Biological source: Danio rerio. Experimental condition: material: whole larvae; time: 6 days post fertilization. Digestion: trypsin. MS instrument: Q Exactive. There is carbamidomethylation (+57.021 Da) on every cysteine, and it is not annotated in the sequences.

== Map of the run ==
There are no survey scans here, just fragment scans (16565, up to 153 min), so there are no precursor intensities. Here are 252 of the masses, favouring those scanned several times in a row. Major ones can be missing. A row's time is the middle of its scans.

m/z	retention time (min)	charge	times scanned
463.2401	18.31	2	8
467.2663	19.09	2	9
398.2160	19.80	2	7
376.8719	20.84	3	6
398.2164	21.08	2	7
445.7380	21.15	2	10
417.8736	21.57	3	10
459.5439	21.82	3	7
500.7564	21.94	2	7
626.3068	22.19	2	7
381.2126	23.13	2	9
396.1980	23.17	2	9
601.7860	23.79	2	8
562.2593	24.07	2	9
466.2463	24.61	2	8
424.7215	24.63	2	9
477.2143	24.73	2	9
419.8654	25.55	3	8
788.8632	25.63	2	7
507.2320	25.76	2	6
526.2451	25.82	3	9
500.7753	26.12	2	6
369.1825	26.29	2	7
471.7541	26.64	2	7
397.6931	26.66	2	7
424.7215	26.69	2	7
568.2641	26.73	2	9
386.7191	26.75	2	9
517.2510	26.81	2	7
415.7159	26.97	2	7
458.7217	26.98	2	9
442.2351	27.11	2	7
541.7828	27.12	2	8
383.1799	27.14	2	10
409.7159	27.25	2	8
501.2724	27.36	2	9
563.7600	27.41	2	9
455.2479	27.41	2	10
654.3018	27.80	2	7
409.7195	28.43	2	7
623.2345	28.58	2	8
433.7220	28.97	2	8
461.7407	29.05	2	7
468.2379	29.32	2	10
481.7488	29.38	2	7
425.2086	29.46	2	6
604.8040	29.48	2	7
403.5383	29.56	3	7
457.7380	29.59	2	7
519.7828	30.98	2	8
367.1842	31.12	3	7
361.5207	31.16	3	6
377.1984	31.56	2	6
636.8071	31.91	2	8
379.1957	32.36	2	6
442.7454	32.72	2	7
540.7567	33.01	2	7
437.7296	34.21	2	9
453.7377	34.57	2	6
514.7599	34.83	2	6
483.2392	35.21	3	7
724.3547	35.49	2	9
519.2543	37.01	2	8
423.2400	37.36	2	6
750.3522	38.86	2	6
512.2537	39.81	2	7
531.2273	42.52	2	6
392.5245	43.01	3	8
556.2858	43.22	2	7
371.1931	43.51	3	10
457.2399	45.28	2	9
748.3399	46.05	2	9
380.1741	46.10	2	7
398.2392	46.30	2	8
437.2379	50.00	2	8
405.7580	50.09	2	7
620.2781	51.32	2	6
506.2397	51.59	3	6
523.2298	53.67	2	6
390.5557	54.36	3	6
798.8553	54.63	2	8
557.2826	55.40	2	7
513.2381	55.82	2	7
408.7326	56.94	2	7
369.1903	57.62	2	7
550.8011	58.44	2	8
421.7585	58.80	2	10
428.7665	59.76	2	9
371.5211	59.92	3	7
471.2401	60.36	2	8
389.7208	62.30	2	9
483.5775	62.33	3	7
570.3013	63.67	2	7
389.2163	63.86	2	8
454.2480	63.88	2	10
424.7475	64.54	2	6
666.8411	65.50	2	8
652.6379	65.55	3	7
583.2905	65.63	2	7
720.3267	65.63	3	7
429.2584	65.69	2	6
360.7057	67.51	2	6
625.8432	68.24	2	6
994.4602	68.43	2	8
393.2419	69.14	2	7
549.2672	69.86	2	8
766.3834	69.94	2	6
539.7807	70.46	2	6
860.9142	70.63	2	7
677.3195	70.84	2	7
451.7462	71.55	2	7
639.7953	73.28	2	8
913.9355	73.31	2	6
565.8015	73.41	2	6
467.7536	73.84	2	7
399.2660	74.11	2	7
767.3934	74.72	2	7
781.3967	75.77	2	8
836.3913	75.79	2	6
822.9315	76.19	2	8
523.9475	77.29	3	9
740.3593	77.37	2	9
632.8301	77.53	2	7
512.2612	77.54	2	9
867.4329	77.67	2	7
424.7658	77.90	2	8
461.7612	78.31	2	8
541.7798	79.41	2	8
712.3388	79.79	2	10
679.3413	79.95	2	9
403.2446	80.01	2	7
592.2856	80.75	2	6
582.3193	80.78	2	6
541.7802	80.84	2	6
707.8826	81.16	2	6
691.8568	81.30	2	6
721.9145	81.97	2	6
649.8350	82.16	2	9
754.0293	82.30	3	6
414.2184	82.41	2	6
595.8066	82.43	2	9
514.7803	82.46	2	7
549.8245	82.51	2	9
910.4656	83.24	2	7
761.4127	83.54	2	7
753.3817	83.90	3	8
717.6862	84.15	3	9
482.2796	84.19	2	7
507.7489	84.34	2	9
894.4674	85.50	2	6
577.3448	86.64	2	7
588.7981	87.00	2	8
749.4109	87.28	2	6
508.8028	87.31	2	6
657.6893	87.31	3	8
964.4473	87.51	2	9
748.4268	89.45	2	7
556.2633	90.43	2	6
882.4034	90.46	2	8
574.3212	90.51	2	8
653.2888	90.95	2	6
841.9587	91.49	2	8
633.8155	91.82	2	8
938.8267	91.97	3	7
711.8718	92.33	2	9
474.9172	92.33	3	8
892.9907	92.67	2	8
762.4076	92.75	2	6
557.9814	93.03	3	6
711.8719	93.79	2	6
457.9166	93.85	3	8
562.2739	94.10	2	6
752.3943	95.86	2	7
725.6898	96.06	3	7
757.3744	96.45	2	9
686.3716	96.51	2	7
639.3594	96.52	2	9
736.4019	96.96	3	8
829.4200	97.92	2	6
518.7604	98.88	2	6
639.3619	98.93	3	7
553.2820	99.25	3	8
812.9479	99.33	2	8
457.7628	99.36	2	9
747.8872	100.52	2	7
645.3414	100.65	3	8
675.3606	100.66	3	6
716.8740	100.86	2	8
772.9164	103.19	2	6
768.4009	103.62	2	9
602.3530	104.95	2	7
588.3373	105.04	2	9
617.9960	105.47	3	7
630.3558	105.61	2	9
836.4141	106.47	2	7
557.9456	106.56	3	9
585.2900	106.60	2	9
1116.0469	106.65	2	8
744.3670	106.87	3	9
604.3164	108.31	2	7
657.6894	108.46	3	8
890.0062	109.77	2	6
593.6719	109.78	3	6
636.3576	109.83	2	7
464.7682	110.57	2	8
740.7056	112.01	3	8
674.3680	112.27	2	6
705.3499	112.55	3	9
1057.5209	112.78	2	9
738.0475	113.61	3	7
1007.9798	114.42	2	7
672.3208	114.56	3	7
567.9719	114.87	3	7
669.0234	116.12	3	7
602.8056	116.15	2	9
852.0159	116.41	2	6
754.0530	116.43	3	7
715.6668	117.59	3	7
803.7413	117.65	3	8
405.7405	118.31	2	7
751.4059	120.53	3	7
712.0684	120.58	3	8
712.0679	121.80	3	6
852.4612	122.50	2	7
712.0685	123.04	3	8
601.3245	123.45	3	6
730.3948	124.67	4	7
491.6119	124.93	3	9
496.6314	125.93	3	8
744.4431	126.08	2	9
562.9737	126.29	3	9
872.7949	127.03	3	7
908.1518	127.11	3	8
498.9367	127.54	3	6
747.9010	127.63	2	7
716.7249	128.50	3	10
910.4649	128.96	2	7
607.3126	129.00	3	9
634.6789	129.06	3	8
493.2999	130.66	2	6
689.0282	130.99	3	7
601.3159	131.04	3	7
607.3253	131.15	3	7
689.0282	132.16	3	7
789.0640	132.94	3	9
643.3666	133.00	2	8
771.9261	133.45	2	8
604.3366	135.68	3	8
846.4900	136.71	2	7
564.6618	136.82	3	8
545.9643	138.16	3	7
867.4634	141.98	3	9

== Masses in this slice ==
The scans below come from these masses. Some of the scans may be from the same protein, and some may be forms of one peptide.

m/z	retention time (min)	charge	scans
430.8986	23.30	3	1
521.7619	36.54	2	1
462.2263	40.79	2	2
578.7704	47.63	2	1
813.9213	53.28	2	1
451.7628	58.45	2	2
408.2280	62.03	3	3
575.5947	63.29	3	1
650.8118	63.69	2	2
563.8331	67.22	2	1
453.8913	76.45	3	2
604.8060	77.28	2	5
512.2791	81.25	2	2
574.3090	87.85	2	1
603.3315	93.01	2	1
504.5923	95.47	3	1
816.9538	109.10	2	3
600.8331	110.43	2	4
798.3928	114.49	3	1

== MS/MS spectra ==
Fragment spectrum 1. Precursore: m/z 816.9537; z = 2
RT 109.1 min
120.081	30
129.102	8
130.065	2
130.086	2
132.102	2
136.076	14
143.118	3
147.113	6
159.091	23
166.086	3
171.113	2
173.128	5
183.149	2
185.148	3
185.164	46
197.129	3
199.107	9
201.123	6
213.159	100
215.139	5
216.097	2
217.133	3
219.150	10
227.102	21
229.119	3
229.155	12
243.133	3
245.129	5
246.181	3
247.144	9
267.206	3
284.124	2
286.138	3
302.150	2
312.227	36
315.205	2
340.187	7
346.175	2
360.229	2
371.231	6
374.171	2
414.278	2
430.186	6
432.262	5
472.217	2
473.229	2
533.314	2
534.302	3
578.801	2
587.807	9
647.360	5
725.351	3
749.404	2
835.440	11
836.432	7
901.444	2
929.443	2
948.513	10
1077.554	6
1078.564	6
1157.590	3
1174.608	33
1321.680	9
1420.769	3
Top hit: VIVFPELSTNTWVK
ID confidence: 99%
Ions assigned:
mz,ion
120.081,imm(F)
129.102,y(1)-H2O
130.086,y(1)-NH3
147.113,y(1)
159.091,imm(W)
173.128,internal LS-CO
185.164,a(2)
199.107,internal PE-CO
201.123,internal LS
213.159,b(2)
215.139,internal EL-CO
216.097,internal TN
217.133,internal FP-CO
219.150,internal VF-CO
227.102,internal PE
229.155,y(2)-NH3
243.133,internal EL
245.129,internal FP
246.181,y(2)
247.144,internal VF
312.227,b(3)
340.187,internal PEL
360.229,internal IVF
374.171,internal FPE
432.262,y(3)
533.314,y(4)
578.801,y(10)-H2O²⁺
587.807,y(10)²⁺
647.360,y(5)
835.440,y(7)
948.513,y(8)
1077.554,y(9)
1078.564,y(9) iso1
1157.590,y(10)-NH3
1174.608,y(10)
1321.680,y(11)

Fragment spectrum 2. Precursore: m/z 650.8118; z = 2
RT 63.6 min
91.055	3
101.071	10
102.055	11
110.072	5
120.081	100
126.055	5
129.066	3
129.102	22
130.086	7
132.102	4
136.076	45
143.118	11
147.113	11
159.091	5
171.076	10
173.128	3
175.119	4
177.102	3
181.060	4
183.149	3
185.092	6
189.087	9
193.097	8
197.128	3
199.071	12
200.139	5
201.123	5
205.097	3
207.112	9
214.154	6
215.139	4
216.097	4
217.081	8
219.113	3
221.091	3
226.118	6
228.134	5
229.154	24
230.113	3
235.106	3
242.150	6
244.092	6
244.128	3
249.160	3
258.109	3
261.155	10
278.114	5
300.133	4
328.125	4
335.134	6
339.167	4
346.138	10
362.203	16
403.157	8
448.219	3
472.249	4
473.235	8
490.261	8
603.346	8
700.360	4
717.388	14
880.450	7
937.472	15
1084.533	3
Top hit: ESFGYNLQTNK
ID confidence: 99%
Ions assigned:
mz,ion
101.071,imm(Q)
102.055,a(1)
120.081,imm(F)
129.102,y(1)-H2O
130.086,y(1)-NH3
136.076,imm(Y)
147.113,y(1)
177.102,internal FG-CO
189.087,a(2)
193.097,internal GY-CO
199.071,b(2)-H2O
200.139,internal NL-CO
205.097,internal FG
207.112,internal SF-CO
214.154,internal LQ-CO
216.097,internal TN
217.081,b(2)
221.091,internal GY
228.134,internal NL
230.113,internal QT
235.106,internal SF
242.150,internal LQ
244.128,y(2)-NH3
261.155,y(2)
278.114,internal YN
335.134,internal GYN
346.138,b(3)-H2O
362.203,y(3)
403.157,b(4)-H2O
448.219,internal GYNL
472.249,y(4)-H2O
473.235,y(4)-NH3
490.261,y(4)
603.346,y(5)
700.360,y(6)-NH3
717.388,y(6)
880.450,y(7)
937.472,y(8)
1084.533,y(9)

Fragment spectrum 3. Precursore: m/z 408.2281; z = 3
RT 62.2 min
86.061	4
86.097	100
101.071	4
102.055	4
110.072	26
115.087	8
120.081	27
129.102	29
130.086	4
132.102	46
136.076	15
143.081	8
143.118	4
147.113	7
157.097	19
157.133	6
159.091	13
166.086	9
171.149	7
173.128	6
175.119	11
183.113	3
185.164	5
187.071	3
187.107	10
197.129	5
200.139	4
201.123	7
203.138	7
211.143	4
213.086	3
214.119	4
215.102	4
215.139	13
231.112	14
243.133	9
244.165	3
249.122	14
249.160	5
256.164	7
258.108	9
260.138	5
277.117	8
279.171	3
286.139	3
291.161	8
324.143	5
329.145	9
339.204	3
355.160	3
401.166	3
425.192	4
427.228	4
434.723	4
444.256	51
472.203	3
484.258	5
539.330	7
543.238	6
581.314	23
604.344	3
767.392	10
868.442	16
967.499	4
Top hit: VGVVTWHPTAR
ID confidence: 99%
Ions assigned:
mz,ion
110.072,imm(H)
129.102,a(2)
157.097,b(2)
159.091,imm(W)
175.119,y(1)
214.119,y(4)-NH3²⁺
256.164,b(3)
291.161,y(5)²⁺
425.192,internal TWH
427.228,y(4)-NH3
434.723,y(7)²⁺
444.256,y(4)
484.258,y(8)²⁺
581.314,y(5)
767.392,y(6)
868.442,y(7)

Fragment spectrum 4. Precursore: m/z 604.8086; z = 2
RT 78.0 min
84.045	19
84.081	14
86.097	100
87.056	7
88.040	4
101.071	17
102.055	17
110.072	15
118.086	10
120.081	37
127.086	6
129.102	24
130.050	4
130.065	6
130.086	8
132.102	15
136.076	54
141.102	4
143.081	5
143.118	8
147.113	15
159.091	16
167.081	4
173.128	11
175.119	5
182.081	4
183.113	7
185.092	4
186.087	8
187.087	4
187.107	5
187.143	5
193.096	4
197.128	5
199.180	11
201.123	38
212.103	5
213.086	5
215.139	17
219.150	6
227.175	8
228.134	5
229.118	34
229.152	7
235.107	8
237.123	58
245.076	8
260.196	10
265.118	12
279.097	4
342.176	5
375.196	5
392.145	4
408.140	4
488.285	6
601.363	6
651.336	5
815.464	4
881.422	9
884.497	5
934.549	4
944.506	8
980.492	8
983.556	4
Top hit: TYEDVLNNIK
ID confidence: 99%
Ions assigned:
mz,ion
84.045,imm(E-H2O)
84.081,imm(K-NH3)
86.097,imm(L/I)
87.056,imm(N)
88.040,imm(D)
102.055,imm(E)
129.102,y(1)-H2O
130.086,y(1)-NH3
136.076,imm(Y)
147.113,y(1)
237.123,a(2)
260.196,y(2)
265.118,b(2)
342.176,internal LNN
408.140,internal YED
488.285,y(4)
601.363,y(5)
815.464,y(7)
944.506,y(8)

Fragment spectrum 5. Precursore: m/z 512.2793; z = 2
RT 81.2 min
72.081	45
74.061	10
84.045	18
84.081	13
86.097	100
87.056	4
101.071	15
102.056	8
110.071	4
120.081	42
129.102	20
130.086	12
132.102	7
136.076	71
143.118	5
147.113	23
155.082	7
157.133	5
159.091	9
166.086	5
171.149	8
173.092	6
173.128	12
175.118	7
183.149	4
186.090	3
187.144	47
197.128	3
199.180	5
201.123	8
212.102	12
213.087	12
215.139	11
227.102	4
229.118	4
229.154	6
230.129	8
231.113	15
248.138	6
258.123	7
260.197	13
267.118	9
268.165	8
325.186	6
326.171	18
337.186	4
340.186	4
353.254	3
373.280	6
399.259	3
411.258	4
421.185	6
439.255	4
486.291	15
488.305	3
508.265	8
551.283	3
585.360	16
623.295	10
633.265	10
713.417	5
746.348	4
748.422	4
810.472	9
Top hit: QFYPDLIK
ID confidence: 99%
Ions assigned:
mz,ion
84.045,imm(Q-NH3)
84.081,imm(K-NH3)
86.097,imm(L/I)
101.071,a(1)
120.081,imm(F)
129.102,y(1)-H2O
130.086,y(1)-NH3
136.076,imm(Y)
147.113,y(1)
201.123,internal DL-CO
213.087,internal PD
229.118,internal DL
248.138,a(2)
258.123,b(2)-H2O
260.197,y(2)
326.171,internal PDL
373.280,y(3)
421.185,b(3)-H2O
439.255,internal PDLI
488.305,y(4)
585.360,y(5)
633.265,b(5)-H2O
746.348,b(6)-H2O
748.422,y(6)

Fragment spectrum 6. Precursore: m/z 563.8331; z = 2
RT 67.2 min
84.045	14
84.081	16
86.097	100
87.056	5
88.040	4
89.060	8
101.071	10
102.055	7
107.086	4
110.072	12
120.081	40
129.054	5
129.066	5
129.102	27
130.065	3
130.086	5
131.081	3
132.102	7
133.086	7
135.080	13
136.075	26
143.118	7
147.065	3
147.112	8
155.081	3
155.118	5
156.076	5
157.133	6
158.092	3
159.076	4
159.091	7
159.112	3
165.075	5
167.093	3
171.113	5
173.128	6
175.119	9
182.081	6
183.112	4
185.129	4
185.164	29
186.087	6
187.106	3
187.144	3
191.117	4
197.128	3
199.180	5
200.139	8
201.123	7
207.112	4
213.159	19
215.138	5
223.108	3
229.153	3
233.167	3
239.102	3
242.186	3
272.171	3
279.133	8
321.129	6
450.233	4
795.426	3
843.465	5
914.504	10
Top hit: VLASGSVQLPR
ID confidence: 90%
Ions assigned:
mz,ion
84.045,imm(Q-NH3)
86.097,imm(L/I)
101.071,imm(Q)
158.092,y(1)-NH3
175.119,y(1)
185.164,a(2)
213.159,b(2)
272.171,y(2)
843.465,y(8)
914.504,y(9)

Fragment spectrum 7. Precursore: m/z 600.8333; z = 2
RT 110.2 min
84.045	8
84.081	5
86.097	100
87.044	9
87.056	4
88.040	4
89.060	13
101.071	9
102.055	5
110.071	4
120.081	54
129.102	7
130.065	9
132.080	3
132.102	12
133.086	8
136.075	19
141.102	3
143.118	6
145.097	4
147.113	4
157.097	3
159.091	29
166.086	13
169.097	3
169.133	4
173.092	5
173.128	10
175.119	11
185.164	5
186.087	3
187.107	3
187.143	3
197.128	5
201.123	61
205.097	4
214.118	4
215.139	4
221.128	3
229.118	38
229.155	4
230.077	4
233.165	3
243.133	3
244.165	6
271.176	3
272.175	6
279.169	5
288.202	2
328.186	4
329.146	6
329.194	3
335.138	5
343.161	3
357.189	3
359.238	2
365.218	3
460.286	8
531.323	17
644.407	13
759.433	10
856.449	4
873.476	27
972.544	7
Top hit: DLVNDIATALR
ID confidence: 99%
Ions assigned:
mz,ion
86.097,imm(L/I)
87.056,imm(N)
88.040,a(1)
145.097,internal AT-CO
173.092,internal AT
175.119,y(1)
201.123,a(2)
214.118,internal VN
229.118,b(2)
230.077,internal ND
271.176,y(2)-NH3
288.202,y(2)
328.186,b(3)
329.146,internal VND
343.161,internal NDI
359.238,y(3)
460.286,y(4)
531.323,y(5)
644.407,y(6)
759.433,y(7)
856.449,y(8)-NH3
873.476,y(8)
972.544,y(9)

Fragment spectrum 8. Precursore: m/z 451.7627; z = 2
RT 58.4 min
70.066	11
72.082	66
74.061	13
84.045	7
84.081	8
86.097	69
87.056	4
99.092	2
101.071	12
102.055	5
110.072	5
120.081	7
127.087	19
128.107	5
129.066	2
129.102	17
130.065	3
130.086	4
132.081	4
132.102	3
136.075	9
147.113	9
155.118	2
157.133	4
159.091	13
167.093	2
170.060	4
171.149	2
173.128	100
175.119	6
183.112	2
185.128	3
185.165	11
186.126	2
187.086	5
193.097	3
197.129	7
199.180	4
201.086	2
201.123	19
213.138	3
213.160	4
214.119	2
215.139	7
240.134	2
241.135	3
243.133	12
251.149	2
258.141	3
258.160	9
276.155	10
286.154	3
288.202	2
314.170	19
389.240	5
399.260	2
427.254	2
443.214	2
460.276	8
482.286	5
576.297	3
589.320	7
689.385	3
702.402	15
Top hit: SLLEALEK
ID confidence: 99%
Ions assigned:
mz,ion
84.045,imm(E-H2O)
84.081,imm(K-NH3)
86.097,imm(L/I)
102.055,imm(E)
129.102,y(1)-H2O
130.086,y(1)-NH3
147.113,y(1)
157.133,internal AL-CO
173.128,a(2)
183.112,b(2)-H2O
185.128,internal AL
201.086,internal EA
201.123,b(2)
215.139,internal LE-CO
243.133,internal LE
276.155,y(2)
314.170,internal LEA
389.240,y(3)
427.254,internal LLEA
443.214,internal EALE
460.276,y(4)
589.320,y(5)
702.402,y(6)

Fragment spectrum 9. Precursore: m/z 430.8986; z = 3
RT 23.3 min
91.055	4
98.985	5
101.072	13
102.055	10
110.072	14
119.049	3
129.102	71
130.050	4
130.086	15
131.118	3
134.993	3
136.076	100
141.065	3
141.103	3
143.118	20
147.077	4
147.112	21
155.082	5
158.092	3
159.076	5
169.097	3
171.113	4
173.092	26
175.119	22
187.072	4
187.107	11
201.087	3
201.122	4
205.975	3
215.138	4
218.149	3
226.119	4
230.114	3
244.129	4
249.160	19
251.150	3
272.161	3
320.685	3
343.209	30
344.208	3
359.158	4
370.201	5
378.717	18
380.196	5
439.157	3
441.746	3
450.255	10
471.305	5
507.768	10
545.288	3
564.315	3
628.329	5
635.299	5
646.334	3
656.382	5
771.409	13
Top hit: YLDKDGQKPAR
ID confidence: 99%
Ions assigned:
mz,ion
101.072,imm(Q)
136.076,imm(Y)
141.103,internal PA-CO
158.092,y(1)-NH3
169.097,internal PA
175.119,y(1)
244.129,internal DK
249.160,a(2)
343.209,y(3)
359.158,internal DKD
441.746,y(8)-NH3²⁺
450.255,y(8)²⁺
471.305,y(4)
507.768,y(9)²⁺
564.315,y(10)²⁺
635.299,b(5)
656.382,y(6)
771.409,y(7)

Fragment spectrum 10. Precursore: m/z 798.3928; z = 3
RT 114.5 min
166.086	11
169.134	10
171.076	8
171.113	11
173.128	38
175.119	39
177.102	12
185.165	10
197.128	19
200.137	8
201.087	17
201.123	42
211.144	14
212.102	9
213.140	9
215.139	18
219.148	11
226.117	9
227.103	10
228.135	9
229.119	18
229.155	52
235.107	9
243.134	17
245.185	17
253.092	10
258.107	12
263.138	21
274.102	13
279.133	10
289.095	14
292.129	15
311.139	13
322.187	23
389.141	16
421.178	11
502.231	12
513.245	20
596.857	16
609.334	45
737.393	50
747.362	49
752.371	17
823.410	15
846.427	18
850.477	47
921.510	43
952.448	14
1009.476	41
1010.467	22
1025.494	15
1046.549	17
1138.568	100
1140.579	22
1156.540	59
Top hit: FLHDPAAAEGFVGCALQSTVFR
ID confidence: 99%
Ions assigned:
mz,ion
173.128,internal TV-CO
175.119,y(1)
201.087,internal AE
201.123,internal TV
253.092,internal HD
258.107,internal AEG
289.095,internal GCA
322.187,y(2)
513.245,b(4)
609.334,y(5)
737.393,y(6)
752.371,b(7)
823.410,b(8)
850.477,y(7)
921.510,y(8)
952.448,b(9)
1009.476,b(10)
1138.568,y(10)
1156.540,b(11)

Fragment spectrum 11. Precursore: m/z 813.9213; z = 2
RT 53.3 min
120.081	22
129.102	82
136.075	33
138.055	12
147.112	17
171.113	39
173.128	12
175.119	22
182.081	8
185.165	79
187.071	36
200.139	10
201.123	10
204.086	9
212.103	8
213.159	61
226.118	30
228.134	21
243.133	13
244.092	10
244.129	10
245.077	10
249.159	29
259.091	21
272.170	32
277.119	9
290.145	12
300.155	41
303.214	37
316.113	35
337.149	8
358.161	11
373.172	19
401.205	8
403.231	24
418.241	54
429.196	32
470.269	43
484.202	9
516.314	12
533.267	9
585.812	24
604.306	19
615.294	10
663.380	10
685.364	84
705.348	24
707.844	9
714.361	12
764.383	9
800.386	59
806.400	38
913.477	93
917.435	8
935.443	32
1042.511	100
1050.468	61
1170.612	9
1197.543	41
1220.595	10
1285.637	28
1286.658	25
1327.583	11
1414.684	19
Top hit: VLEDKELDSQPTPR
ID confidence: 99%
Ions assigned:
mz,ion
175.119,y(1)
185.165,a(2)
213.159,b(2)
272.170,y(2)
358.161,internal LED
373.172,internal EDK
470.269,y(4)
585.812,y(10)²⁺
685.364,y(6)
707.844,y(12)²⁺
714.361,b(6)
764.383,y(13)²⁺
800.386,y(7)
913.477,y(8)
1042.511,y(9)
1170.612,y(10)
1285.637,y(11)
1414.684,y(12)
Probably co-isolated: LGEEFDETTADDRK (2+), giving y(1) 147.112, b(2) 171.113, b(3) 300.155, y(2) 303.214, y(3) 418.241, b(4) 429.196, y(4) 533.267, y(5) 604.306, y(6) 705.348, y(7) 806.400, y(8) 935.443, y(9) 1050.468, y(10) 1197.543

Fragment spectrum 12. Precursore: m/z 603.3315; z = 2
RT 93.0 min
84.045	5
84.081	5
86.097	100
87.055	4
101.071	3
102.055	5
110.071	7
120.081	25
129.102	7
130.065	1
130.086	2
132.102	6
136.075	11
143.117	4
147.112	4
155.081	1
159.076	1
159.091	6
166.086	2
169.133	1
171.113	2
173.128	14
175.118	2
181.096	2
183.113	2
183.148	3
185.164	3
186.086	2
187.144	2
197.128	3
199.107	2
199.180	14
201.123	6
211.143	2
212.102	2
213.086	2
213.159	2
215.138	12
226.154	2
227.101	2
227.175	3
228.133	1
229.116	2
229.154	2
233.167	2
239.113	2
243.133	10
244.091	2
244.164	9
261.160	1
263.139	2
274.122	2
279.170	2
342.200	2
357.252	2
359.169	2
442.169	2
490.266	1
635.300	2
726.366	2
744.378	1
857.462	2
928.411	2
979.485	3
Top hit: ILDASWYLPK
ID confidence: 99%
Ions assigned:
mz,ion
84.081,imm(K-NH3)
86.097,imm(L/I)
129.102,y(1)-H2O
130.086,y(1)-NH3
136.075,imm(Y)
147.112,y(1)
159.076,internal AS
159.091,imm(W)
183.148,internal LP-CO
199.180,a(2)
201.123,internal LD-CO
211.143,internal LP
226.154,y(2)-H2O
227.175,b(2)
229.116,internal LD
244.164,y(2)
342.200,b(3)
357.252,y(3)
979.485,y(8)

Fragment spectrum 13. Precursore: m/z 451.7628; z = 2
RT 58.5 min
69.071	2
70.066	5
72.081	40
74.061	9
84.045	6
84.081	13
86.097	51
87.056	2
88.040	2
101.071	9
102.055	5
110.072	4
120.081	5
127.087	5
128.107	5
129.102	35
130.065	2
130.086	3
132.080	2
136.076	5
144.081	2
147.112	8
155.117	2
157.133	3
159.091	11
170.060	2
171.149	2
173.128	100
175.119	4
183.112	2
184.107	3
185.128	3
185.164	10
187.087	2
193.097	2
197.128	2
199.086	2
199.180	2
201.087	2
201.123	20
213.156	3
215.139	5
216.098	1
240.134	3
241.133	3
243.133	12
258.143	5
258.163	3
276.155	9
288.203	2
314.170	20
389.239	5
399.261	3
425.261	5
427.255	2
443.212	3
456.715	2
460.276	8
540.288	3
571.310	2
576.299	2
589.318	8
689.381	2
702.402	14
The same precursor as scan 8 and at about the same time. Shared peaks include that scan's b(2), y(1), y(2), y(3), y(4), y(5) and y(6).
Top hit: SLLEALEK
ID confidence: 99%
Ions assigned:
mz,ion
84.045,imm(E-H2O)
84.081,imm(K-NH3)
86.097,imm(L/I)
102.055,imm(E)
129.102,y(1)-H2O
130.086,y(1)-NH3
147.112,y(1)
157.133,internal AL-CO
173.128,a(2)
183.112,b(2)-H2O
185.128,internal AL
201.087,internal EA
201.123,b(2)
215.139,internal LE-CO
243.133,internal LE
258.143,y(2)-H2O
276.155,y(2)
314.170,internal LEA
389.239,y(3)
427.255,internal LLEA
443.212,internal EALE
460.276,y(4)
571.310,y(5)-H2O
589.318,y(5)
702.402,y(6)

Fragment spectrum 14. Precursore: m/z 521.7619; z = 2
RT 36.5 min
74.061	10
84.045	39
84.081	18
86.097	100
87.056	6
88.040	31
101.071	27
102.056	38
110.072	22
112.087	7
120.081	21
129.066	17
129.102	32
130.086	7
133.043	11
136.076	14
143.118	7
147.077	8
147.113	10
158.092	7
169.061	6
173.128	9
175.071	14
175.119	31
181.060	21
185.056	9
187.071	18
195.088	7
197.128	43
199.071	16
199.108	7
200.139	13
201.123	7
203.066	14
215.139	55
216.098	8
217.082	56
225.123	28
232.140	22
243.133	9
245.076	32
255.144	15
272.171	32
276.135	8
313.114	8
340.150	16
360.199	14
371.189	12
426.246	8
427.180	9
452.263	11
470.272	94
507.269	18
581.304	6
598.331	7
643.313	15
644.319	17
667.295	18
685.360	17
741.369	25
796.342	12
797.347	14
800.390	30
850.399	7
Relative to scan 11, this peptide measures about 584.32 Da lighter. The peaks in common include that scan's y(1), y(2), y(4), y(6) and y(7).
Top hit: ELDSQPTPR
ID confidence: 99%
Ions assigned:
mz,ion
74.061,imm(T)
84.045,imm(E-H2O)
86.097,imm(L/I)
88.040,imm(D)
101.071,imm(Q)
102.056,a(1)
112.087,imm(R-NH3)
158.092,y(1)-NH3
175.071,internal DS-CO
175.119,y(1)
185.056,internal DS-H2O
199.108,internal PT
203.066,internal DS
215.139,a(2)
216.098,internal SQ
225.123,b(2)-H2O
243.133,b(2)
255.144,y(2)-NH3
272.171,y(2)
340.150,b(3)-H2O
427.180,b(4)-H2O
452.263,y(4)-H2O
470.272,y(4)
581.304,y(5)-NH3
598.331,y(5)
685.360,y(6)
800.390,y(7)
850.399,b(8)-H2O

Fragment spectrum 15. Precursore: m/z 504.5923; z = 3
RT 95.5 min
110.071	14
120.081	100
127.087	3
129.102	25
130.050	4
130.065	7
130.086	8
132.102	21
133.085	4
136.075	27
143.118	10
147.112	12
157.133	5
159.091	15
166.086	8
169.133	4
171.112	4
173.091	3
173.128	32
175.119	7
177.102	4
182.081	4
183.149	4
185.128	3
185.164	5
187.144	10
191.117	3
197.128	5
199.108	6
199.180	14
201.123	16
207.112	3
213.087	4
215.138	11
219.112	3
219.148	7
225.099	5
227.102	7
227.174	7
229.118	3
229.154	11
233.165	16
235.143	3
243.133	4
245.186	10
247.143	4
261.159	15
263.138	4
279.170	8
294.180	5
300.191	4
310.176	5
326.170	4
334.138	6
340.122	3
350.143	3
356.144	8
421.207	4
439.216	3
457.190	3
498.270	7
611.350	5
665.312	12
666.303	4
Top hit: SLVFADLTPEEYK
ID confidence: 99%
Ions assigned:
mz,ion
120.081,imm(F)
129.102,y(1)-H2O
130.086,y(1)-NH3
136.075,imm(Y)
147.112,y(1)
173.128,a(2)
201.123,b(2)
300.191,b(3)
310.176,y(2)
334.138,internal FAD
356.144,internal PEE
421.207,y(3)-H2O
439.216,y(3)
457.190,internal TPEE
665.312,y(5)

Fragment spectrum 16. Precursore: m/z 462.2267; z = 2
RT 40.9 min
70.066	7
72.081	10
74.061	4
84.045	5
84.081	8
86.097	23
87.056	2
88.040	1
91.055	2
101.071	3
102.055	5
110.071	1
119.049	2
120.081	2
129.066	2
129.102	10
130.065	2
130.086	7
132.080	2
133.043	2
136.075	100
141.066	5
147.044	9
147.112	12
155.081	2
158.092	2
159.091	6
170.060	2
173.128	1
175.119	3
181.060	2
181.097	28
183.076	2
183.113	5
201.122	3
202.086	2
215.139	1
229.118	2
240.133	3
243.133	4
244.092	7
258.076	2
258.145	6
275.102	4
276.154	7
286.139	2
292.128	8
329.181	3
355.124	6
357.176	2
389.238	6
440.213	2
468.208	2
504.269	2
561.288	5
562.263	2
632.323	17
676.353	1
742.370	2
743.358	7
Top hit: YQAGDLEK
ID confidence: 99%
Ions assigned:
mz,ion
84.045,imm(E-H2O)
84.081,imm(K-NH3)
86.097,imm(L/I)
88.040,imm(D)
101.071,imm(Q)
102.055,imm(E)
129.066,internal AG
129.102,y(1)-H2O
130.086,y(1)-NH3
136.075,imm(Y)
147.112,y(1)
201.122,internal DL-CO
215.139,internal LE-CO
229.118,internal DL
243.133,internal LE
244.092,internal AGD
258.145,y(2)-H2O
275.102,b(2)-NH3
276.154,y(2)
286.139,internal GDL
292.128,b(2)
357.176,internal AGDL
389.238,y(3)
504.269,y(4)
561.288,y(5)
632.323,y(6)
742.370,y(7)-H2O
743.358,y(7)-NH3

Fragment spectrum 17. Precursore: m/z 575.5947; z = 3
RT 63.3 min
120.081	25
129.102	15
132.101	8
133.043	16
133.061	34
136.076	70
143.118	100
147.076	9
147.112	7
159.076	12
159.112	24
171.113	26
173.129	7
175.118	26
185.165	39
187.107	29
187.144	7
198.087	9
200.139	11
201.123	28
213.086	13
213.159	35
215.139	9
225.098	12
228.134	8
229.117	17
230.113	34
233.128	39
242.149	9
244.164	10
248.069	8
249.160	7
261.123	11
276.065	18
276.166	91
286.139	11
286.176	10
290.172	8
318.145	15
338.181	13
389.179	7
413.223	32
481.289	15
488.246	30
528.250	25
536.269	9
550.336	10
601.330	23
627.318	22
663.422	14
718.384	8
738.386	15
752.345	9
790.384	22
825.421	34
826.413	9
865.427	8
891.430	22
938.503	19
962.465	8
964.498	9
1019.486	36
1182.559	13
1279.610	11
Top hit: GIDCPYGATYVDTHR
ID confidence: 99%
Ions assigned:
mz,ion
133.043,imm(C(cam))
136.076,imm(Y)
143.118,a(2)
171.113,b(2)
175.118,y(1)
230.113,internal GAT
286.139,b(3)
318.145,internal PYG
389.179,internal PYGA
413.223,y(3)
528.250,y(4)
627.318,y(5)
790.384,y(6)
891.430,y(7)
962.465,y(8)
1019.486,y(9)
1182.559,y(10)
1279.610,y(11)
Probably co-isolated: VLISHLPDTR (2+), giving b(2) 213.159, y(2) 276.166, y(4) 488.246, b(5) 550.336, y(5) 601.330, b(6) 663.422, y(6) 738.386, y(7) 825.421, y(8) 938.503

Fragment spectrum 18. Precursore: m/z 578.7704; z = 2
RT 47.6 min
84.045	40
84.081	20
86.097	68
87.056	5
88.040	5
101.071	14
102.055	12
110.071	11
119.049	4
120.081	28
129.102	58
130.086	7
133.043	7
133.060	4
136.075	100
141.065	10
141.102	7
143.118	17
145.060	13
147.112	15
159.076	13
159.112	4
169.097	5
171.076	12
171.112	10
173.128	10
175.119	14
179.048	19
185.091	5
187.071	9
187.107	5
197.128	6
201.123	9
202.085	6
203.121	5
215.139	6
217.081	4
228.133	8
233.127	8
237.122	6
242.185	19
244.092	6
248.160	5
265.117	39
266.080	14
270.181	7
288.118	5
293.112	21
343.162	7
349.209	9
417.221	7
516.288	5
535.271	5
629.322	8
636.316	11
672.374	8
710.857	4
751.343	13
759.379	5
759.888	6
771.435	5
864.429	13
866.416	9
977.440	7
Top hit: YEIDTGETTK
ID confidence: 99%
Ions assigned:
mz,ion
84.045,imm(E-H2O)
84.081,imm(K-NH3)
86.097,imm(L/I)
88.040,imm(D)
102.055,imm(E)
129.102,y(1)-H2O
130.086,y(1)-NH3
136.075,imm(Y)
147.112,y(1)
248.160,y(2)
265.117,a(2)
288.118,internal TGE
293.112,b(2)
349.209,y(3)
535.271,y(5)
636.316,y(6)
751.343,y(7)
864.429,y(8)

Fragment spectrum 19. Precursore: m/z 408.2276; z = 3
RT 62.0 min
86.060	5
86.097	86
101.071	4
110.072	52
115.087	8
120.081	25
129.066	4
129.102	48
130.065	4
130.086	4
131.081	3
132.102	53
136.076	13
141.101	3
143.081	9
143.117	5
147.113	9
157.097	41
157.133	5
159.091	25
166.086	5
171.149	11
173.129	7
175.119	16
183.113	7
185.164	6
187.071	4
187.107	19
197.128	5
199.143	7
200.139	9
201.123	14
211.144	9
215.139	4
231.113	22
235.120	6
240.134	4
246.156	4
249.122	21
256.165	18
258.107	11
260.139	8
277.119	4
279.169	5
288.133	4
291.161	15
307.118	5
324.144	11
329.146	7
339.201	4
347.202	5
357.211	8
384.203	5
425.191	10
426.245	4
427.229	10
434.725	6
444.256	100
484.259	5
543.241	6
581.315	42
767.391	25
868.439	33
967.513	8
The same precursor as scan 3 and at about the same time. The peaks in common include scan 3's y(1), y(4), y(5), y(5)²⁺, y(6), y(7), y(7)²⁺ and y(8)²⁺.
Top hit: VGVVTWHPTAR
ID confidence: 99%
Ions assigned:
mz,ion
110.072,imm(H)
129.102,a(2)
157.097,b(2)
159.091,imm(W)
171.149,internal VV-CO
173.129,internal VT-CO
175.119,y(1)
183.113,internal VT-H2O
199.143,internal VV
201.123,internal VT
235.120,internal HP
246.156,y(2)
256.165,b(3)
260.139,internal TW-CO
288.133,internal TW
291.161,y(5)²⁺
324.144,internal WH
347.202,y(3)
357.211,internal GVVT
384.203,y(6)²⁺
425.191,internal TWH
426.245,y(4)-H2O
427.229,y(4)-NH3
434.725,y(7)²⁺
444.256,y(4)
484.259,y(8)²⁺
581.315,y(5)
767.391,y(6)
868.439,y(7)
967.513,y(8)

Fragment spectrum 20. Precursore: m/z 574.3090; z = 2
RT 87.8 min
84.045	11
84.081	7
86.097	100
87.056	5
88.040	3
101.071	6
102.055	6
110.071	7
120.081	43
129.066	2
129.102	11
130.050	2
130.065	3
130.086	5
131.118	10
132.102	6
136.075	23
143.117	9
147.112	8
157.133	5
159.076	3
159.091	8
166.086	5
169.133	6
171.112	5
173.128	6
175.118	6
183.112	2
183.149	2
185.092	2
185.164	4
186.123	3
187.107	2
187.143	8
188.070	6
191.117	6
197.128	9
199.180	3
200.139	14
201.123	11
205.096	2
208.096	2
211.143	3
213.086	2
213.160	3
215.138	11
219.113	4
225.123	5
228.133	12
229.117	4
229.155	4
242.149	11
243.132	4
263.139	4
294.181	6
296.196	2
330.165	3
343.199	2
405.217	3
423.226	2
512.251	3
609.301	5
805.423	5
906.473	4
Top hit: LQTPVWEFK
ID confidence: 99%
Ions assigned:
mz,ion
84.045,imm(E-H2O)
84.081,imm(K-NH3)
86.097,imm(L/I)
101.071,imm(Q)
102.055,imm(E)
120.081,imm(F)
129.102,y(1)-H2O
130.086,y(1)-NH3
147.112,y(1)
159.091,imm(W)
169.133,internal PV-CO
197.128,internal PV
225.123,b(2)-NH3
242.149,b(2)
294.181,y(2)
343.199,b(3)
405.217,y(3)-H2O
423.226,y(3)
512.251,internal PVWE
609.301,y(4)
805.423,y(6)
906.473,y(7)

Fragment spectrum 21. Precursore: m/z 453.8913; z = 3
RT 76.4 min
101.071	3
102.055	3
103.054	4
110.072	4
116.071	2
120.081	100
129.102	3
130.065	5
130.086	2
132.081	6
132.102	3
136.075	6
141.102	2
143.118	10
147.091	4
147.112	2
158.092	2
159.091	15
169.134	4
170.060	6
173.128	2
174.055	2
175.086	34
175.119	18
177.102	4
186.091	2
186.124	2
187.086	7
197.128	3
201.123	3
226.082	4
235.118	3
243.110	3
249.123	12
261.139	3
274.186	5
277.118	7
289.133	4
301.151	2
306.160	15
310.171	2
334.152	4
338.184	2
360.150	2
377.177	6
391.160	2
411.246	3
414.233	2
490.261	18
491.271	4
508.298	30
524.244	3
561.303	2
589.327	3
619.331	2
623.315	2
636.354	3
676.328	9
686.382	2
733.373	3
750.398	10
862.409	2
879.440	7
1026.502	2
Top hit: FWFENQPHVR
ID confidence: 99%
Ions assigned:
mz,ion
101.071,imm(Q)
102.055,imm(E)
110.072,imm(H)
120.081,imm(F)
158.092,y(1)-NH3
159.091,imm(W)
175.119,y(1)
235.118,internal PH
243.110,internal NQ
249.123,internal FE-CO
274.186,y(2)
277.118,internal FE
306.160,a(2)
310.171,y(5)-NH3²⁺
334.152,b(2)
391.160,internal FEN
411.246,y(3)
491.271,y(4)-NH3
508.298,y(4)
619.331,y(5)-NH3
636.354,y(5)
733.373,y(6)-NH3
750.398,y(6)
862.409,y(7)-NH3
879.440,y(7)
1026.502,y(8)

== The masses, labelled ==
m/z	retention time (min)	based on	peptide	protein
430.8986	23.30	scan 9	YLDKDGQKPAR	aoc2
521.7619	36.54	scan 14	ELDSQPTPR	selenbp1
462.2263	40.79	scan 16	YQAGDLEK	aoc2
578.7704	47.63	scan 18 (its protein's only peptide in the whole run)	YEIDTGETTK	hspa14 (rests on one peptide)
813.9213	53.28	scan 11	VLEDKELDSQPTPR	selenbp1
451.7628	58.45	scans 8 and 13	SLLEALEK	cln5
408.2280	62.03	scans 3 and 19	VGVVTWHPTAR	coro1ca
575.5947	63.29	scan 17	GIDCPYGATYVDTHR	aoc2
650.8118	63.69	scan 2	ESFGYNLQTNK	aoc2
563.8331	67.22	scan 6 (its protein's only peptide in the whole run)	VLASGSVQLPR	sdk2b (rests on one peptide)
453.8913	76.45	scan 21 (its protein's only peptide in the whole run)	FWFENQPHVR	tmem182a (rests on one peptide)
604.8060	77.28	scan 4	TYEDVLNNIK	mpst
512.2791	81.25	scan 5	QFYPDLIK	selenbp1
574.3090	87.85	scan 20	LQTPVWEFK	cln5
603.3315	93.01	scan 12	ILDASWYLPK	mpst
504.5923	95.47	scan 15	SLVFADLTPEEYK	aoc2
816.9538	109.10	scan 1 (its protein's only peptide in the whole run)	VIVFPELSTNTWVK	apcs (rests on one peptide)
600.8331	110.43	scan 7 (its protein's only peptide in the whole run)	DLVNDIATALR	fuca2 (rests on one peptide)
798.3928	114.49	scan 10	FLHDPAAAEGFVGCALQSTVFR	selenbp1

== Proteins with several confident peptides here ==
- Scans 2, 9, 15, 16 and 17: 5 peptides of Amine oxidase (aoc2, A0A8M1N4I9). These scans cover residues 52-64, 107-117, 189-199, 271-278 and 389-403 of its 754 residues.
- Scans 4 and 12: 2 peptides of Sulfurtransferase (mpst, A4QP04). These scans cover residues 29-38 and 163-172 of its 296 residues.
- Scans 5, 10, 11 and 14: 4 peptides of Methanethiol oxidase (selenbp1, Q6PHD9). These scans cover residues 256-277, 364-377 and 397-404 of its 457 residues.
- Scans 8, 13 and 20: 2 peptides of Bis(Monoacylglycero)phosphate synthase CLN5 (cln5, A0AA54CSY2). These scans cover residues 77-85 and 287-294 of its 329 residues.